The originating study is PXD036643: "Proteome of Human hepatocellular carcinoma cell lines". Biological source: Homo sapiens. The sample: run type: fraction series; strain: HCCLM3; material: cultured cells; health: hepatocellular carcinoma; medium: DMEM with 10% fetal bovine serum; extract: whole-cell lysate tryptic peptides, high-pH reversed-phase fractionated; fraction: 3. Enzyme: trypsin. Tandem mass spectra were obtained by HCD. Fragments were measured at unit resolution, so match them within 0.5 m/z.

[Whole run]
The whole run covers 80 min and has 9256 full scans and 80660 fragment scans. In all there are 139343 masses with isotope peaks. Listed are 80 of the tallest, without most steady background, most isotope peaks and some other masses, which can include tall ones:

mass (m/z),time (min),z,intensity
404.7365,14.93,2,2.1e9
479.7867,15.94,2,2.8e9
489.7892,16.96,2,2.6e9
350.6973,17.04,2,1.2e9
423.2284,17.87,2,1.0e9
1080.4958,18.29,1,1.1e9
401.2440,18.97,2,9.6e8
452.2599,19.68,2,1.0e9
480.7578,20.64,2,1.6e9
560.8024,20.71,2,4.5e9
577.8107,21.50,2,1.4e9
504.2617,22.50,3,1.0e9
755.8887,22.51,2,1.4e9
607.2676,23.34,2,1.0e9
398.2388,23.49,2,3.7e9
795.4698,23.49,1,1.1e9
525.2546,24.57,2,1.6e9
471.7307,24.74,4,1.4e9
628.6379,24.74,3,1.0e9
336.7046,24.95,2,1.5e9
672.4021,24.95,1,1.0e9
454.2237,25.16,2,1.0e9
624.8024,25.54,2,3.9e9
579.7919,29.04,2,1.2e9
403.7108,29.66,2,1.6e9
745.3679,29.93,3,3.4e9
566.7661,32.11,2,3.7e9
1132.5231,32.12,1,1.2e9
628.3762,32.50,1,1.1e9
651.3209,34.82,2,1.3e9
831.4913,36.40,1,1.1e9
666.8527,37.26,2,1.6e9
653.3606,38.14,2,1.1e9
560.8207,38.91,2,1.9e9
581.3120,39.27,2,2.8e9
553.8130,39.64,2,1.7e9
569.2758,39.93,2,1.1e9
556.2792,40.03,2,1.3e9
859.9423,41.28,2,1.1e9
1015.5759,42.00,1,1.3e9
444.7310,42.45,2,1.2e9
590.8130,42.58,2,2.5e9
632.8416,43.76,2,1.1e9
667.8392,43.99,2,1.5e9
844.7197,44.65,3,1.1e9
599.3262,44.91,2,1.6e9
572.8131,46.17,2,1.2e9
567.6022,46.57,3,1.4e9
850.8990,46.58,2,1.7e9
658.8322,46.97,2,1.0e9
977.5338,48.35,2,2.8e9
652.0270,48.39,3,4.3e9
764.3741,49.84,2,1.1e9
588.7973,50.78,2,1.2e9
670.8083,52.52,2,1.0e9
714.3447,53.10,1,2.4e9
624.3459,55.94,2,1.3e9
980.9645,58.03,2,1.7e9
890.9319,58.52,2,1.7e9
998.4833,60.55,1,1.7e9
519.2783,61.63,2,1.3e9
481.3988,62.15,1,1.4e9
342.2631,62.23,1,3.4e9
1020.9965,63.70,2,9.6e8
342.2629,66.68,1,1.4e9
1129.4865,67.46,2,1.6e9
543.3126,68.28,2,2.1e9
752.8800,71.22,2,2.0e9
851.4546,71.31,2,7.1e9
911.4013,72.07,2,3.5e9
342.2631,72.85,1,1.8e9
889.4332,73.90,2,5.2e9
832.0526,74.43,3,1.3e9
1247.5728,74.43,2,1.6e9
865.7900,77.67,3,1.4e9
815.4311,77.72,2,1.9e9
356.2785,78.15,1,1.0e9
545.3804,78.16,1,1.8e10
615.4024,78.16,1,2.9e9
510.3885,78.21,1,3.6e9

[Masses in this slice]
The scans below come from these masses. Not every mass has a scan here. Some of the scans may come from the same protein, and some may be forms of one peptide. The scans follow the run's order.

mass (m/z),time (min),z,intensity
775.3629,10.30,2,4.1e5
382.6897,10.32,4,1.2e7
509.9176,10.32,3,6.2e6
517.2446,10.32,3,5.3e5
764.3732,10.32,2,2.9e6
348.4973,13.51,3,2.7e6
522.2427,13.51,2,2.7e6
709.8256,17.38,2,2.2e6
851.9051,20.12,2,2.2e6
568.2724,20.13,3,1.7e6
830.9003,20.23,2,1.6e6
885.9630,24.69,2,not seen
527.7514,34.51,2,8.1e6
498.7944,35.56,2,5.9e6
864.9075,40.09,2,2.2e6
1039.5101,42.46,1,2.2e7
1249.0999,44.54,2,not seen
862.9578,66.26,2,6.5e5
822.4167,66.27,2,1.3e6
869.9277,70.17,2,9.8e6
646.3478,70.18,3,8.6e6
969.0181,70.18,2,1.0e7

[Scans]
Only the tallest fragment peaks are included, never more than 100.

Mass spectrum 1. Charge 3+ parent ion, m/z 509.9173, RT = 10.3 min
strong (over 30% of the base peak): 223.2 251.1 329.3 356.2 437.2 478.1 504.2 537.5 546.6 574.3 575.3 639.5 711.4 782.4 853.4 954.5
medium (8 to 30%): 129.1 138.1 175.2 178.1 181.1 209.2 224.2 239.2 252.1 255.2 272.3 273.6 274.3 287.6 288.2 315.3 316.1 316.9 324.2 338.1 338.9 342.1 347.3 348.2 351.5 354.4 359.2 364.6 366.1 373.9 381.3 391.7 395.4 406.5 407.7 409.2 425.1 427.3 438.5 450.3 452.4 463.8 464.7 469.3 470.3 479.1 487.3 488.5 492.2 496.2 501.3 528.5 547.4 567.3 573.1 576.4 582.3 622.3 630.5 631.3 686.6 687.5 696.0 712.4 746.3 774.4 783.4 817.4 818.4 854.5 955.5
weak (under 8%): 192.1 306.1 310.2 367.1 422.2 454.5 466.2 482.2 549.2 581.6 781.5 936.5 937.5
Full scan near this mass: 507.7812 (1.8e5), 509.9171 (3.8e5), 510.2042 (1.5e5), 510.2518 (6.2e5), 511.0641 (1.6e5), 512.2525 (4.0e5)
Interpretation: HLDAHTAAHSQSPR
Match probability: 0.99
Source protein: Isoform 8 of SUN domain-containing protein 1 (SUN1, O94901-9)
Marked peaks: y1 = 175.2, a2 = 223.2, b2 = 251.1, y2-NH3 = 255.2, y2 = 272.3, b5 2+ or y5 2+ = 287.6, y6 2+ = 356.2, y3 = 359.2, b7 2+ = 373.9, y7 2+ = 391.7, b8 2+ or a4 = 409.2, y8 2+ = 427.3, b4 = 437.2, y4-NH3 = 470.3, y9 2+ or b9 2+ = 478.1, y4 = 487.3, y4 isotope = 488.5, precursor-H2O 3+ = 504.2, y10 2+ = 546.6, y5 = 574.3, y5 isotope = 575.3, y12 2+ = 639.5, y13 2+ = 696.0, y6 = 711.4, y6 isotope = 712.4, b7 = 746.3, y7 = 782.4, y7 isotope = 783.4, b8 = 817.4, y8 = 853.4, y8 isotope = 854.5, y9-NH3 = 937.5, y9 = 954.5, y9 isotope = 955.5

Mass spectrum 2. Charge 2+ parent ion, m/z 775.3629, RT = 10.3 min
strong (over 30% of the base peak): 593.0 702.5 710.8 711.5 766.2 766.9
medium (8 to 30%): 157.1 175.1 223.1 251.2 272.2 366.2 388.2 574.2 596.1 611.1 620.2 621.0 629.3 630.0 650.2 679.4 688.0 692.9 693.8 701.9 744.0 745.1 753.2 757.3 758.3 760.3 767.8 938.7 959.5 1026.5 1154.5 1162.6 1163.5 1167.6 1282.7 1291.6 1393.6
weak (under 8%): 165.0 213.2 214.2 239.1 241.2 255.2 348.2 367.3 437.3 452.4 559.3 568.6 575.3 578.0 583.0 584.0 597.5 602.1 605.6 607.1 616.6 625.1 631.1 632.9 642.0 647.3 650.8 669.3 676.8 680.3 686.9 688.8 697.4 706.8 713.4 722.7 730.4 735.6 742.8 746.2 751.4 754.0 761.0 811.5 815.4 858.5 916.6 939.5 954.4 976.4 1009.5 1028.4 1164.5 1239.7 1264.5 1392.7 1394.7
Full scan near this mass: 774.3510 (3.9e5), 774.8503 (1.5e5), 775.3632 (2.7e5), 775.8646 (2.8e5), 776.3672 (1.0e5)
Compared with scan 1, the neutral mass is about 21.98 Da heavier. The peaks in common include that scan's b2, y1, y2, y5, y6 and y9. Moved by the same mass, divided by the ion's charge: that scan's y12 2+ to 650.2.
Interpretation: HLDAHTAAHSQSPR with a sodium ion in place of a proton (+21.982 Da); the site is not settled
Match probability: 0.90
Source protein: Isoform 8 of SUN domain-containing protein 1 (SUN1, O94901-9)
Marked peaks: y1-H2O = 157.1, y1 = 175.1, a2 = 223.1, b2 = 251.2, y2-NH3 = 255.2, y2 = 272.2, b3 = 388.2, y5 = 574.2, b5 = 596.1, y12 2+ = 650.2, a6 = 669.3, b6-H2O = 679.4, b6 = 697.4, y6 = 711.5, precursor-H2O 2+ = 766.2, a8 = 811.5, y9 = 954.4, b9 = 976.4, y11 = 1162.6

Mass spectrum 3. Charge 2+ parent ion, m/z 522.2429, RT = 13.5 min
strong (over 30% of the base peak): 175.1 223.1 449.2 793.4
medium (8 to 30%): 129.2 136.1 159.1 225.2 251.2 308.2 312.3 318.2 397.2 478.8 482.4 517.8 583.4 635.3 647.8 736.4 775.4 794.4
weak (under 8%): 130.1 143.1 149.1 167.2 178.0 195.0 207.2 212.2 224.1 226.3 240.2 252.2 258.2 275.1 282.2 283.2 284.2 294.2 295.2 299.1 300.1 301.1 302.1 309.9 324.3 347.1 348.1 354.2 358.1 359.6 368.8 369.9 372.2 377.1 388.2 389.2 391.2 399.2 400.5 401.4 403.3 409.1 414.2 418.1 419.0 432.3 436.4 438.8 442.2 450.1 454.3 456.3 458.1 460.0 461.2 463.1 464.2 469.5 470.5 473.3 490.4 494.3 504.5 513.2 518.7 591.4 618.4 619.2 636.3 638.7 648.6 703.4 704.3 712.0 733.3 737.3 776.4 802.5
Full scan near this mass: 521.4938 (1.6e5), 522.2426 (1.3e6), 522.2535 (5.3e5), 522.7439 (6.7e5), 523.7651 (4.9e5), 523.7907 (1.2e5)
Interpretation: SYGTWHHR
Match probability: 0.99
Source protein: Geranylgeranyl transferase type-2 subunit alpha (RABGGTA, Q92696)
Marked peaks: Imm-Y = 136.1, Imm-W = 159.1, y1 = 175.1, a2 = 223.1, b2 = 251.2, y2-H2O = 294.2, b3 = 308.2, y2 = 312.3, y4 2+ = 318.2, b4-H2O = 391.2, y6 2+ = 397.2, b4 = 409.1, y3-NH3 = 432.3, y3 = 449.2, y3 isotope = 450.1, y7 2+ = 478.8, y4-NH3 = 618.4, y4 = 635.3, y4 isotope = 636.3, y5 = 736.4, y5 isotope = 737.3, y6-H2O = 775.4, y6 = 793.4, y6 isotope = 794.4

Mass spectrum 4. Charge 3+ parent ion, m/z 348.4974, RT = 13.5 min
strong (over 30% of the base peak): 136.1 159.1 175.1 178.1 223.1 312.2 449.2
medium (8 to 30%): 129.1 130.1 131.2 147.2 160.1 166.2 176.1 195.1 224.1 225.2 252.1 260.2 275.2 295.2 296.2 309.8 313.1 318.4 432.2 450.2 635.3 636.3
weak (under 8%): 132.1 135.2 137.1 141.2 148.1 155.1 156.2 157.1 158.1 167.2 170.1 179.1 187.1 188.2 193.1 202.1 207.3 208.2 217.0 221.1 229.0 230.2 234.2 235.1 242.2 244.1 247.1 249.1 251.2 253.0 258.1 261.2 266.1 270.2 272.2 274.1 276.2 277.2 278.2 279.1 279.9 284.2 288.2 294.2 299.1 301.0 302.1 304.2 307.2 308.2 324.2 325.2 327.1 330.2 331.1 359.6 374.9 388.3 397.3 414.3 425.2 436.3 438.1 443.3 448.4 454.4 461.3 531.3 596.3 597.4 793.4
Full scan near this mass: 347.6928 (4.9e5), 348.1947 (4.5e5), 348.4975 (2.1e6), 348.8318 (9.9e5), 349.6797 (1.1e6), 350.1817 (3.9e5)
Same neutral mass as scan 3, in a different charge state and at about the same time. The peaks in common include that scan's b2, y1, y2, y3, y4, y4 2+ and y6.
Interpretation: SYGTWHHR
Match probability: 0.98
Source protein: Geranylgeranyl transferase type-2 subunit alpha (RABGGTA, Q92696)
Marked peaks: Imm-Y = 136.1, Imm-W = 159.1, y1 = 175.1, a2 = 223.1, y3 2+ = 225.2, b2 = 251.2, y2-NH3 = 295.2, y2 = 312.2, y4 2+ = 318.4, y3-NH3 = 432.2, y3 = 449.2, y3 isotope = 450.2, y4 = 635.3, y4 isotope = 636.3, y6 = 793.4

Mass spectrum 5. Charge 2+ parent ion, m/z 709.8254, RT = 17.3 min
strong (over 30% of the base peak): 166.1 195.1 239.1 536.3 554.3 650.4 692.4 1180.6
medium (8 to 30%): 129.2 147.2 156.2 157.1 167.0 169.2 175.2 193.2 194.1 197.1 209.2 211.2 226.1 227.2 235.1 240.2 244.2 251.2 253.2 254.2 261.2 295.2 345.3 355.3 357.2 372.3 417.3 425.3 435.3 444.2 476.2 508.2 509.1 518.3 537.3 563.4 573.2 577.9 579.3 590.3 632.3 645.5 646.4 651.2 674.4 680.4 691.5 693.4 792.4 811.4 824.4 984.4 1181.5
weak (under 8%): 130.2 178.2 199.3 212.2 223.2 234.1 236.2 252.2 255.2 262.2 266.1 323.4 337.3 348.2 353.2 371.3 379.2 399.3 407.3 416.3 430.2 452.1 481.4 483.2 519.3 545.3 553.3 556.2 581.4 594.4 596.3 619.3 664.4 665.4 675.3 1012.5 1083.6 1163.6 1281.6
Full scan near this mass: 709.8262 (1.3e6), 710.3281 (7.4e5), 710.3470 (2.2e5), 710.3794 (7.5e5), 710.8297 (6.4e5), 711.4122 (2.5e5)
Interpretation: HTPVC(cam)SFNSQNK
Match probability: 0.99
Source protein: Germinal-center associated nuclear protein (MCM3AP, O60318)
Marked peaks: y1-H2O = 129.2, y1 = 147.2, a2 = 211.2, b2 = 239.1, y2 = 261.2, y3-H2O = 371.3, a4 = 407.3, b4-H2O = 417.3, b4 = 435.3, y4 = 476.2, y5-NH3 = 573.2, y5 = 590.3, b6-H2O = 664.4, b7-H2O = 811.4, y7 = 824.4, y8 = 984.4, b9-H2O = 1012.5, y9 = 1083.6, y10-NH3 = 1163.6, y10 = 1180.6, y10 isotope = 1181.5, y11 = 1281.6

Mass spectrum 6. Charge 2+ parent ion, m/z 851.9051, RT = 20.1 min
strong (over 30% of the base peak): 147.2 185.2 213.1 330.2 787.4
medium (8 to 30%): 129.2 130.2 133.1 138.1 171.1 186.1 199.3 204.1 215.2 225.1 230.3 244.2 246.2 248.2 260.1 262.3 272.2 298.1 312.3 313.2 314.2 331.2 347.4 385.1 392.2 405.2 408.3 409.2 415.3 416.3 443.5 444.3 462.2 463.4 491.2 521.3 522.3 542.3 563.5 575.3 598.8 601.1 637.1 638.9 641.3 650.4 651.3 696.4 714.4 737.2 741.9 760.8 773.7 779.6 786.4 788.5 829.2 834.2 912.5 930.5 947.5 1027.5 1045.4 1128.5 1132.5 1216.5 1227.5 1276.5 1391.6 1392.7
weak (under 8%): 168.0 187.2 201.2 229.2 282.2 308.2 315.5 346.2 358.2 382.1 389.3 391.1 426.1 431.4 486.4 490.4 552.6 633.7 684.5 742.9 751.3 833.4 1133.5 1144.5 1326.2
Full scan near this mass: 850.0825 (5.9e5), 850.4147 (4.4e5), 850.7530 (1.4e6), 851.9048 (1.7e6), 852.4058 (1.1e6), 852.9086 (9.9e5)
Interpretation: IVVDGSGQC(cam)HSTDTVK
Match probability: 0.99
Source protein: E3 ubiquitin-protein ligase SMURF1 (SMURF1, Q9HCE7)
Marked peaks: y1-H2O = 129.2, y1-NH3 = 130.2, y1 = 147.2, a2 = 185.2, b2 = 213.1, y2-NH3 = 229.2, y2 = 246.2, b3 = 312.3, y3-NH3 = 330.2, y3 = 347.4, y4-H2O = 444.3, y4 = 462.2, y5 = 563.5, y12 2+ = 638.9, y6 = 650.4, y6 isotope = 651.3, y13 2+ = 696.4, y7 = 787.4, y7 isotope = 788.5, y8-NH3 = 930.5, y8 = 947.5, y10 = 1132.5, y10 isotope = 1133.5, y12 = 1276.5, y13 = 1391.6, y13 isotope = 1392.7

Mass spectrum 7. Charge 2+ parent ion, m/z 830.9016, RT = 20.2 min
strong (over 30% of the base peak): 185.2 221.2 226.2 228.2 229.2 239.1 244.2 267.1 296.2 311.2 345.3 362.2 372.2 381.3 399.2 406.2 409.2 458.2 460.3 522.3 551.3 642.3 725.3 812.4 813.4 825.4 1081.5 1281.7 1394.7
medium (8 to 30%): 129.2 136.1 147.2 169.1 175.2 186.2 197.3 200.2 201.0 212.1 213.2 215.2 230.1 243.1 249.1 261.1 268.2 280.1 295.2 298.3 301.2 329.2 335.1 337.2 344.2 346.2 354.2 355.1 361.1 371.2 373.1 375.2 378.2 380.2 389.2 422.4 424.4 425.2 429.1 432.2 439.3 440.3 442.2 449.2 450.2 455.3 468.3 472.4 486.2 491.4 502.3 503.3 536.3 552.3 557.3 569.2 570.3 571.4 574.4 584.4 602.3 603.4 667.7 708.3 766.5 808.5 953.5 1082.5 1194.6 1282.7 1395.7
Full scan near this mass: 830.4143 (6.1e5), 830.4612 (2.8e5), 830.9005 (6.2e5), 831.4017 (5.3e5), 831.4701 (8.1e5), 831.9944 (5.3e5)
Interpretation: HELSLQQPQAGHC(cam)R
Match probability: 0.99
Source protein: E3 ubiquitin-protein ligase SMURF1 (SMURF1, Q9HCE7)
Marked peaks: y1 = 175.2, a2 = 239.1, b2-H2O = 249.1, b2 = 267.1, y2 = 335.1, b3-H2O = 362.2, b3 = 380.2, a4 = 439.3, b4-H2O = 449.2, y3 = 472.4, b6 = 708.3, a7 or y7-NH3 = 808.5, y7 = 825.4, y8 = 953.5, y9 = 1081.5, y9 isotope = 1082.5, y10 = 1194.6, y11 = 1281.7, y11 isotope = 1282.7, y12 = 1394.7, y12 isotope = 1395.7

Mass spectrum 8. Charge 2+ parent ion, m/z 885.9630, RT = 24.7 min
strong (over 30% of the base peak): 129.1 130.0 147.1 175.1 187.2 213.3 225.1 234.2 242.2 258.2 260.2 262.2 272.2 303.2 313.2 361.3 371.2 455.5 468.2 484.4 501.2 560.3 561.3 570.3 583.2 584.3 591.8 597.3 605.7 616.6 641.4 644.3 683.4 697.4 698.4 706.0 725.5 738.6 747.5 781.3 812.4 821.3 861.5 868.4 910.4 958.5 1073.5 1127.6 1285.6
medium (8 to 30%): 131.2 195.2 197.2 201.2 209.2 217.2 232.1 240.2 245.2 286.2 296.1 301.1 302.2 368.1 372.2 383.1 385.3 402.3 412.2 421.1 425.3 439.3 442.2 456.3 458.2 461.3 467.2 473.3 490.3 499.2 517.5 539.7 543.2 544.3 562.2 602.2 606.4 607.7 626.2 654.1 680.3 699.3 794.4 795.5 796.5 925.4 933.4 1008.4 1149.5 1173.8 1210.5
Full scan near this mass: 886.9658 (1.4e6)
Interpretation: EGALKAAPGSIKQDEEK
Match probability: 0.55
Other contenders: anything else, probability 0.45
Source protein: Ankyrin repeat domain-containing protein 35 (ANKRD35, Q8N283), if the peptide is right
Marked peaks: y1-H2O = 129.1, y1 = 147.1, b2 = 187.2, b3-H2O = 240.2, b3 = 258.2, b4 = 371.2, b5 = 499.2, y9 2+ = 517.5, b6 = 570.3, b7 = 641.4, b8 = 738.6, b9 = 795.5, y16 2+ = 821.3

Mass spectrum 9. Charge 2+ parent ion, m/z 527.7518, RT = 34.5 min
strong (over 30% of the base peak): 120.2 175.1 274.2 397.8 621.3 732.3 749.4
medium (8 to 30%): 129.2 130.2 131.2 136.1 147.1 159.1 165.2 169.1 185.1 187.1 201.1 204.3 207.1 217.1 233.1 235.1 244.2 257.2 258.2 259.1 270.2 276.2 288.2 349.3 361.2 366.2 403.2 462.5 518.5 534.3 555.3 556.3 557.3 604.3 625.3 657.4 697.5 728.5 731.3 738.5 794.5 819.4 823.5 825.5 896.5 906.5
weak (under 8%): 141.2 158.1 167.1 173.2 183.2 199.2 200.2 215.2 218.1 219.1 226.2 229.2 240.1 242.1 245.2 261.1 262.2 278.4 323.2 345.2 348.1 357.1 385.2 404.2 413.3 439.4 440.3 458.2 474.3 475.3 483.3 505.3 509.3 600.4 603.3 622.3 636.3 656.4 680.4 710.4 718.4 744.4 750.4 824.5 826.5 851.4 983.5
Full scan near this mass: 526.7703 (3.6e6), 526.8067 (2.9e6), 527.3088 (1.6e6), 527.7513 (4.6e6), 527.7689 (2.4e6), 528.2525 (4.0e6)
Interpretation: ASFQSMEVR
Match probability: 0.99
Source protein: Ras-related GTP-binding protein A (RRAGA, Q7L523) (or a close relative)
Marked peaks: Imm-F = 120.2, b2-H2O = 141.2, y1-NH3 = 158.1, b2 = 159.1, y1 = 175.1, y2-NH3 = 257.2, y2 = 274.2, b3-H2O = 288.2, y3-H2O = 385.2, y3 = 403.2, y4 = 534.3, y5-H2O = 603.3, y5-NH3 = 604.3, y5 = 621.3, y5 isotope = 622.3, y6-H2O = 731.3, y6-NH3 = 732.3, y6 = 749.4, y6 isotope = 750.4, y7 = 896.5, y8 = 983.5

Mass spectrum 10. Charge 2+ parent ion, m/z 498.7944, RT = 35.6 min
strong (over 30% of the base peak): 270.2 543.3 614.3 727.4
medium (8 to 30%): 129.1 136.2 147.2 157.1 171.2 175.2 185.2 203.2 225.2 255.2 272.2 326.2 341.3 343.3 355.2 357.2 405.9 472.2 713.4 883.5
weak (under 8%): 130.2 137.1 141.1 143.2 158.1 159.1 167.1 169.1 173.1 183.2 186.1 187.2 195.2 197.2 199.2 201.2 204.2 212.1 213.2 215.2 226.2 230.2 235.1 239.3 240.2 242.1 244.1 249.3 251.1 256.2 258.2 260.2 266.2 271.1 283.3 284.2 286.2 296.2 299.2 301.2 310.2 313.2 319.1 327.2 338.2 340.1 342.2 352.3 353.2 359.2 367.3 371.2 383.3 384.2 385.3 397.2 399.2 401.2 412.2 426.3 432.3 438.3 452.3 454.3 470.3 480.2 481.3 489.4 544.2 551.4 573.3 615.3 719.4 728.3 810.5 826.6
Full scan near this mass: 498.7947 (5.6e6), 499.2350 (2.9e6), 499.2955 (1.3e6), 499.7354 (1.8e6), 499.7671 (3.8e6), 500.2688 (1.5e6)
Interpretation: LGVIAAEAPR
Match probability: 0.99
Source protein: Tripartite motif-containing protein 72 (TRIM72, Q6ZMU5)
Marked peaks: a2 = 143.2, y1-H2O = 157.1, b2 = 171.2, y1 = 175.2, y2-NH3 = 255.2, b3 = 270.2, y2 = 272.2, y3-NH3 = 326.2, y3 = 343.3, a4 = 355.2, b4 = 383.3, y4 = 472.2, y5 = 543.3, y5 isotope = 544.2, y6 = 614.3, y6 isotope = 615.3, y7 = 727.4, y7 isotope = 728.3, y9 = 883.5

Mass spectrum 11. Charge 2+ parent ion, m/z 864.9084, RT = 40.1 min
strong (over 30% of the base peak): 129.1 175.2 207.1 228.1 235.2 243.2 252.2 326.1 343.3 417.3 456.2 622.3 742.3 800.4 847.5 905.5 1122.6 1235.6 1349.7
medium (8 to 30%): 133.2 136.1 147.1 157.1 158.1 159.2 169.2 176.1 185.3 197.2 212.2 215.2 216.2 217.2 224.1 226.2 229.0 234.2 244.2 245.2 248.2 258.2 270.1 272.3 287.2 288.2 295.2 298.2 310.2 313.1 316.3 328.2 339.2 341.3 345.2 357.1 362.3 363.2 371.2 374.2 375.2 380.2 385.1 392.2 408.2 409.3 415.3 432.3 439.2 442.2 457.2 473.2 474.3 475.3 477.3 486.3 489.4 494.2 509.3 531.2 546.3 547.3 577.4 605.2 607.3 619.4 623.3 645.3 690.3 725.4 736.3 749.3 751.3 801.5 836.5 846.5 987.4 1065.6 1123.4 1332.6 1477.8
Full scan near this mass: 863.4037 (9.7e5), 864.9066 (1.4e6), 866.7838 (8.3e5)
Interpretation: HNQNLGC(cam)YPVELER
Match probability: 0.98
Source protein: Membrane-associated guanylate kinase, WW and PDZ domain-containing protein 3 (MAGI3, Q5TCQ9)
Marked peaks: Imm-Y = 136.1, y1-H2O = 157.1, y1 = 175.2, a2 = 224.1, b2-NH3 = 235.2, b2 = 252.2, y2-NH3 = 287.2, b3-H2O = 362.3, b3 = 380.2, y3 = 417.3, b4-NH3 = 477.3, b4 = 494.2, y4 = 546.3, b5 = 607.3, y5 = 645.3, y6 = 742.3, y7 = 905.5, b8 = 987.4, y8 = 1065.6, y9 = 1122.6, y9 isotope = 1123.4, y10 = 1235.6, y11-NH3 = 1332.6, y11 = 1349.7, y12 = 1477.8

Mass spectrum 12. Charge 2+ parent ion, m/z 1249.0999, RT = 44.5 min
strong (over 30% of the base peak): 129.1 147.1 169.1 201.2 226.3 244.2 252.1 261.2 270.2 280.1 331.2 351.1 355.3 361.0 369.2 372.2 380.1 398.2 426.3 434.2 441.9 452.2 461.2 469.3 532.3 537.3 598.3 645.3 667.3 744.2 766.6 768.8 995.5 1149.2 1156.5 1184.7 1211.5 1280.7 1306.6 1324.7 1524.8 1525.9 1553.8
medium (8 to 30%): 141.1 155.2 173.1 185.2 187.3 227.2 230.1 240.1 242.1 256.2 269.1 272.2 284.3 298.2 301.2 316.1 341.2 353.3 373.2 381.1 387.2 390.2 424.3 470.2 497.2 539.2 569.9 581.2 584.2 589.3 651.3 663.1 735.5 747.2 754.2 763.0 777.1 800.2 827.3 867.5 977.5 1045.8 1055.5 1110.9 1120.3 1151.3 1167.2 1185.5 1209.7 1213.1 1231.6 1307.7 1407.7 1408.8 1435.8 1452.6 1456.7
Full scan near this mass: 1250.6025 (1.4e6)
Interpretation: EAPATQASSTTQLTDTQVLAAENK with a sodium ion in place of a proton (+21.982 Da); the site is not settled
Match probability: 0.90
Source protein: Melanoma-associated antigen D2 (MAGED2, Q9UNF1)
Marked peaks: y1-H2O = 129.1, y1 = 147.1, a2 = 173.1, b2 = 201.2, y2 = 261.2, a3 = 270.2, b3-H2O = 280.1, b3 = 298.2, a4 = 341.2, b4-H2O = 351.1, b4 = 369.2, y3 = 390.2, b5-H2O = 452.2, y4 = 461.2, b5 = 470.2, y5 = 532.3, b6-NH3 = 581.2, b6 = 598.3, y6 = 645.3, b7-H2O = 651.3, y12 2+ = 663.1, y22 2+ = 1149.2, y23 2+ = 1184.7, y11 = 1211.5, y12 = 1324.7, b15 = 1524.8, b15 isotope = 1525.9, y14 = 1553.8

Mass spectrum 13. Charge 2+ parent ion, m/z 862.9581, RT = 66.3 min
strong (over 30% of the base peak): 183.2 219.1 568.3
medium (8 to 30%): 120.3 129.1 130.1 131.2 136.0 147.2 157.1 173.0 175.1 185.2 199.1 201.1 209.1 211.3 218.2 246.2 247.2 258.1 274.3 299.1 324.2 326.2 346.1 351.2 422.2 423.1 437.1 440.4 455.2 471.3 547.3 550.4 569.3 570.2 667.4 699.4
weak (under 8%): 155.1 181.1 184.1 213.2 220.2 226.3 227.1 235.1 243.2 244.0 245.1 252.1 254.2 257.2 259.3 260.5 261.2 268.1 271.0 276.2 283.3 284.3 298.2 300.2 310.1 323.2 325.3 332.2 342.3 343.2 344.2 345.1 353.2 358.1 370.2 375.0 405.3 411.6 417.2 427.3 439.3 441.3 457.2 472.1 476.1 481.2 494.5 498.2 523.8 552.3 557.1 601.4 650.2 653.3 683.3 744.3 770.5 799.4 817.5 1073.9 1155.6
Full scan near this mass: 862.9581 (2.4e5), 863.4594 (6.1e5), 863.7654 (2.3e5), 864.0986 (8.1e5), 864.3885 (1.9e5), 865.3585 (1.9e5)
Interpretation: FVIPLDEDEVPPGVAK
Match probability: 0.98
Source protein: DNA excision repair protein ERCC-1 (ERCC1, P07992)
Marked peaks: y1-H2O = 129.1, y1 = 147.2, y2-NH3 = 201.1, y2 = 218.2, a2 = 219.1, b2 = 247.2, y3-H2O = 299.1, a3 = 332.2, b3-H2O = 342.3, b4-H2O = 439.3, y5 = 471.3, y5 isotope = 472.1, y6-H2O = 550.4, b5-H2O = 552.3, y6 = 568.3, y6 isotope = 569.3, y7 or b6-H2O = 667.4, y11 = 1155.6

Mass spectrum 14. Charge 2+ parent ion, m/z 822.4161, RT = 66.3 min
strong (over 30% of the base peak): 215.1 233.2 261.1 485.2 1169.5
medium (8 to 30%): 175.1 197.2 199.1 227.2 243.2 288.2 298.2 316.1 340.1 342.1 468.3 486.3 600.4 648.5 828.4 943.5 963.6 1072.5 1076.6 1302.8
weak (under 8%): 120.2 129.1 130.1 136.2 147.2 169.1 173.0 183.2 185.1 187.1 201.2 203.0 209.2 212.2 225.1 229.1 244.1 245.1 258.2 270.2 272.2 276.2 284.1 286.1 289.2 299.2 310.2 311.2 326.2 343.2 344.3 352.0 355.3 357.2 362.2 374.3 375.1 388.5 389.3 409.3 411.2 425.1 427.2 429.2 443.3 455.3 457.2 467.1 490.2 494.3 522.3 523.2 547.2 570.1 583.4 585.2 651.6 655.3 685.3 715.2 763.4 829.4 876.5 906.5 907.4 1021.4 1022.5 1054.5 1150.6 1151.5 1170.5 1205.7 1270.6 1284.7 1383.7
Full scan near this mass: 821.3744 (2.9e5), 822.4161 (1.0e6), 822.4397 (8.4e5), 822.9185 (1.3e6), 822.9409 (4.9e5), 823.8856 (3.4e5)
Interpretation: LFLTPEDLDDPVNR
Match probability: 0.99
Source protein: Pseudouridylate synthase PUS7L (PUS7L, Q9H0K6)
Marked peaks: Imm-F = 120.2, y1 = 175.1, a2 = 233.2, b2-H2O = 243.2, b2 = 261.1, y2-NH3 = 272.2, b3 = 374.3, b4-H2O = 457.2, y4-NH3 = 468.3, y4 = 485.2, y4 isotope = 486.3, y5-NH3 = 583.4, y10 2+ = 585.2, y5 = 600.4, y7 = 828.4, y7 isotope = 829.4, y8 = 943.5, y9-H2O = 1054.5, y9 = 1072.5, y10 = 1169.5, y10 isotope = 1170.5, y11 = 1270.6, y12 = 1383.7

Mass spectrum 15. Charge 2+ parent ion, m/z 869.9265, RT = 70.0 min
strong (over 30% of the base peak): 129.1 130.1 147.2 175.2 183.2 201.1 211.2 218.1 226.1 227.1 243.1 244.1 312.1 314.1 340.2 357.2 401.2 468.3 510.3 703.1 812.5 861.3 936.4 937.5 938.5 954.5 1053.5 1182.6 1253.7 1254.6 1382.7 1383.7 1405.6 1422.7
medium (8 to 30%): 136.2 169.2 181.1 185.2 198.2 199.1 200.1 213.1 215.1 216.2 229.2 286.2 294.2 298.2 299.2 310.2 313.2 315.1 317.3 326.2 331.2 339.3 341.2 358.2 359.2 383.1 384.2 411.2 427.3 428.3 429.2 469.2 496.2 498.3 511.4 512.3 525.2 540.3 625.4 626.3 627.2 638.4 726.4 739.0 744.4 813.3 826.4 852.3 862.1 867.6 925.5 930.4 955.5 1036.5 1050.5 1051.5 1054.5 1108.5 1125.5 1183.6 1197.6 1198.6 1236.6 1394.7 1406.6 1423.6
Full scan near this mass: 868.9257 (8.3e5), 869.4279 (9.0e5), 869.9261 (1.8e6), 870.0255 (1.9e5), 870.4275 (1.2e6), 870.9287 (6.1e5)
Interpretation: QDLEAEVSQLTGEVAK plus a sodium ion in place of a proton (+21.982 Da), site not determined
Match probability: 0.90
Source protein: Protein diaphanous homolog 1 (DIAPH1, O60610)
Marked peaks: y1-H2O = 129.1, y1 = 147.2, y2-H2O = 200.1, a2 = 216.2, y2 = 218.1, b2-H2O = 226.1, b2 = 244.1, y3 = 317.3, b3-H2O = 339.3, b3-NH3 = 340.2, b3 = 357.2, y4 = 468.3, y5 = 525.2, b5-NH3 = 540.3, y6 = 626.3, y8 = 867.6, y9 = 954.5, y9 isotope = 955.5, y10-NH3 = 1036.5, y10 = 1053.5, y10 isotope = 1054.5, y11 = 1182.6, y11 isotope = 1183.6, b11-NH3 = 1197.6, b11-NH3 isotope = 1198.6, y12-NH3 = 1236.6, y12 = 1253.7, y12 isotope = 1254.6, y13 = 1382.7, y13 isotope = 1383.7, a13 = 1394.7, b13-NH3 = 1405.6, b13-NH3 isotope = 1406.6, b13 = 1422.7, b13 isotope = 1423.6

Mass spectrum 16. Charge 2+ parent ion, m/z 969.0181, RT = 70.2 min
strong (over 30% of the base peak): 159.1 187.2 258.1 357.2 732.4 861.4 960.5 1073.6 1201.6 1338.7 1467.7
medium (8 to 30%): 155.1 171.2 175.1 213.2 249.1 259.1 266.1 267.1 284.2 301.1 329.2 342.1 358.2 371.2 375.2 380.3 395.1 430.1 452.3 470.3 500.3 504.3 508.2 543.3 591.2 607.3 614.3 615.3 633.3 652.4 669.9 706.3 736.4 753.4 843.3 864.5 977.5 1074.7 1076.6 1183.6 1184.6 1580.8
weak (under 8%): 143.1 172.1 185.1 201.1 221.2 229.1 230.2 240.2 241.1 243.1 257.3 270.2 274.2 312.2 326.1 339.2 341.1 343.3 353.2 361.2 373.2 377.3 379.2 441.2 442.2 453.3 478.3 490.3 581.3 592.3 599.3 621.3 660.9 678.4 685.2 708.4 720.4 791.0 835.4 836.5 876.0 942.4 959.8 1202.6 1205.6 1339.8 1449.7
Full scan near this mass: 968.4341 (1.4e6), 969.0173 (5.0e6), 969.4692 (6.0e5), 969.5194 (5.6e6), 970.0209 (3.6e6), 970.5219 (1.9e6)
Interpretation: SVAVLEHQLVEVEETVR
Match probability: 0.99
Source protein: Tripartite motif-containing protein 72 (TRIM72, Q6ZMU5)
Marked peaks: a2 = 159.1, y1 = 175.1, b2 = 187.2, b3-H2O = 240.2, y2-NH3 = 257.3, b3 = 258.1, y2 = 274.2, a4 = 329.2, b4-H2O = 339.2, b4 = 357.2, y3 = 375.2, b5-H2O = 452.3, b5 = 470.3, y4 = 504.3, b6-H2O = 581.3, b6 = 599.3, y5 = 633.3, y11-H2O 2+ = 660.9, y11 2+ = 669.9, a7 = 708.4, y6 = 732.4, b7 = 736.4, y13 2+ = 791.0, y7-H2O = 843.3, y7 = 861.4, b8 = 864.5, y15 2+ = 876.0, y8-H2O = 942.4, y8 = 960.5, b9 = 977.5, y9 = 1073.6, y9 isotope = 1074.7, b10 = 1076.6, y10-H2O = 1183.6, y10-NH3 = 1184.6, y10 = 1201.6, y10 isotope = 1202.6, b11 = 1205.6, y11 = 1338.7, y11 isotope = 1339.8, y12-H2O = 1449.7, y12 = 1467.7, y13 = 1580.8

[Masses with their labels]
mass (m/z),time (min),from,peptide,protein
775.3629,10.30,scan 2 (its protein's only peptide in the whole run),"HLDAHTAAHSQSPR plus a sodium ion in place of a proton (+21.982 Da), site not determined",SUN1 (rests on one peptide)
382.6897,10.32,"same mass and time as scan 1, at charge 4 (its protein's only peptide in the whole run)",HLDAHTAAHSQSPR,SUN1 (rests on one peptide)
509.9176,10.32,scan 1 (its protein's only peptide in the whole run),HLDAHTAAHSQSPR,SUN1 (rests on one peptide)
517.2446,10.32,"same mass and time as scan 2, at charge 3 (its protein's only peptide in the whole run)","HLDAHTAAHSQSPR and a sodium ion in place of a proton (+21.982 Da), position not fixed by the fragments",SUN1 (rests on one peptide)
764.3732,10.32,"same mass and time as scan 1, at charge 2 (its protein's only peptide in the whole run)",HLDAHTAAHSQSPR,SUN1 (rests on one peptide)
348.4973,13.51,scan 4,SYGTWHHR,RABGGTA
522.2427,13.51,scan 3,SYGTWHHR,RABGGTA
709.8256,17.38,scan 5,HTPVC(cam)SFNSQNK,MCM3AP
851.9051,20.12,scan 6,IVVDGSGQC(cam)HSTDTVK,SMURF1
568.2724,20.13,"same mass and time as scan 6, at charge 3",IVVDGSGQC(cam)HSTDTVK,SMURF1
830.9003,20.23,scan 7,HELSLQQPQAGHC(cam)R,SMURF1
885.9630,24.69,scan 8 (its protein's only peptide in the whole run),EGALKAAPGSIKQDEEK (uncertain),"ANKRD35, if the peptide is right (rests on one peptide)"
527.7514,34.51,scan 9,ASFQSMEVR,RRAGA (or a close relative)
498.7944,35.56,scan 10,LGVIAAEAPR,TRIM72
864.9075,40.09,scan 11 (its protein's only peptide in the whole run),HNQNLGC(cam)YPVELER,MAGI3 (rests on one peptide)
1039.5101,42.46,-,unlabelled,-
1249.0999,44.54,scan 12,EAPATQASSTTQLTDTQVLAAENK with a sodium ion in place of a proton (+21.982 Da) (unlocalised),MAGED2
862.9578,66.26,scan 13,FVIPLDEDEVPPGVAK,ERCC1
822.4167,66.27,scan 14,LFLTPEDLDDPVNR,PUS7L
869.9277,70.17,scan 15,QDLEAEVSQLTGEVAK + a sodium ion in place of a proton (+21.982 Da) (site open),DIAPH1
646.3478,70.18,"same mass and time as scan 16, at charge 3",SVAVLEHQLVEVEETVR,TRIM72
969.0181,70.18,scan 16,SVAVLEHQLVEVEETVR,TRIM72

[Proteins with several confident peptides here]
- Scans 6 and 7: 2 peptides of E3 ubiquitin-protein ligase SMURF1 (SMURF1, Q9HCE7). These scans cover residues 40-55 and 387-400 of its 757 residues.
- Scans 10 and 16: 2 peptides of Tripartite motif-containing protein 72 (TRIM72, Q6ZMU5). These scans cover residues 150-166 and 359-368 of its 477 residues.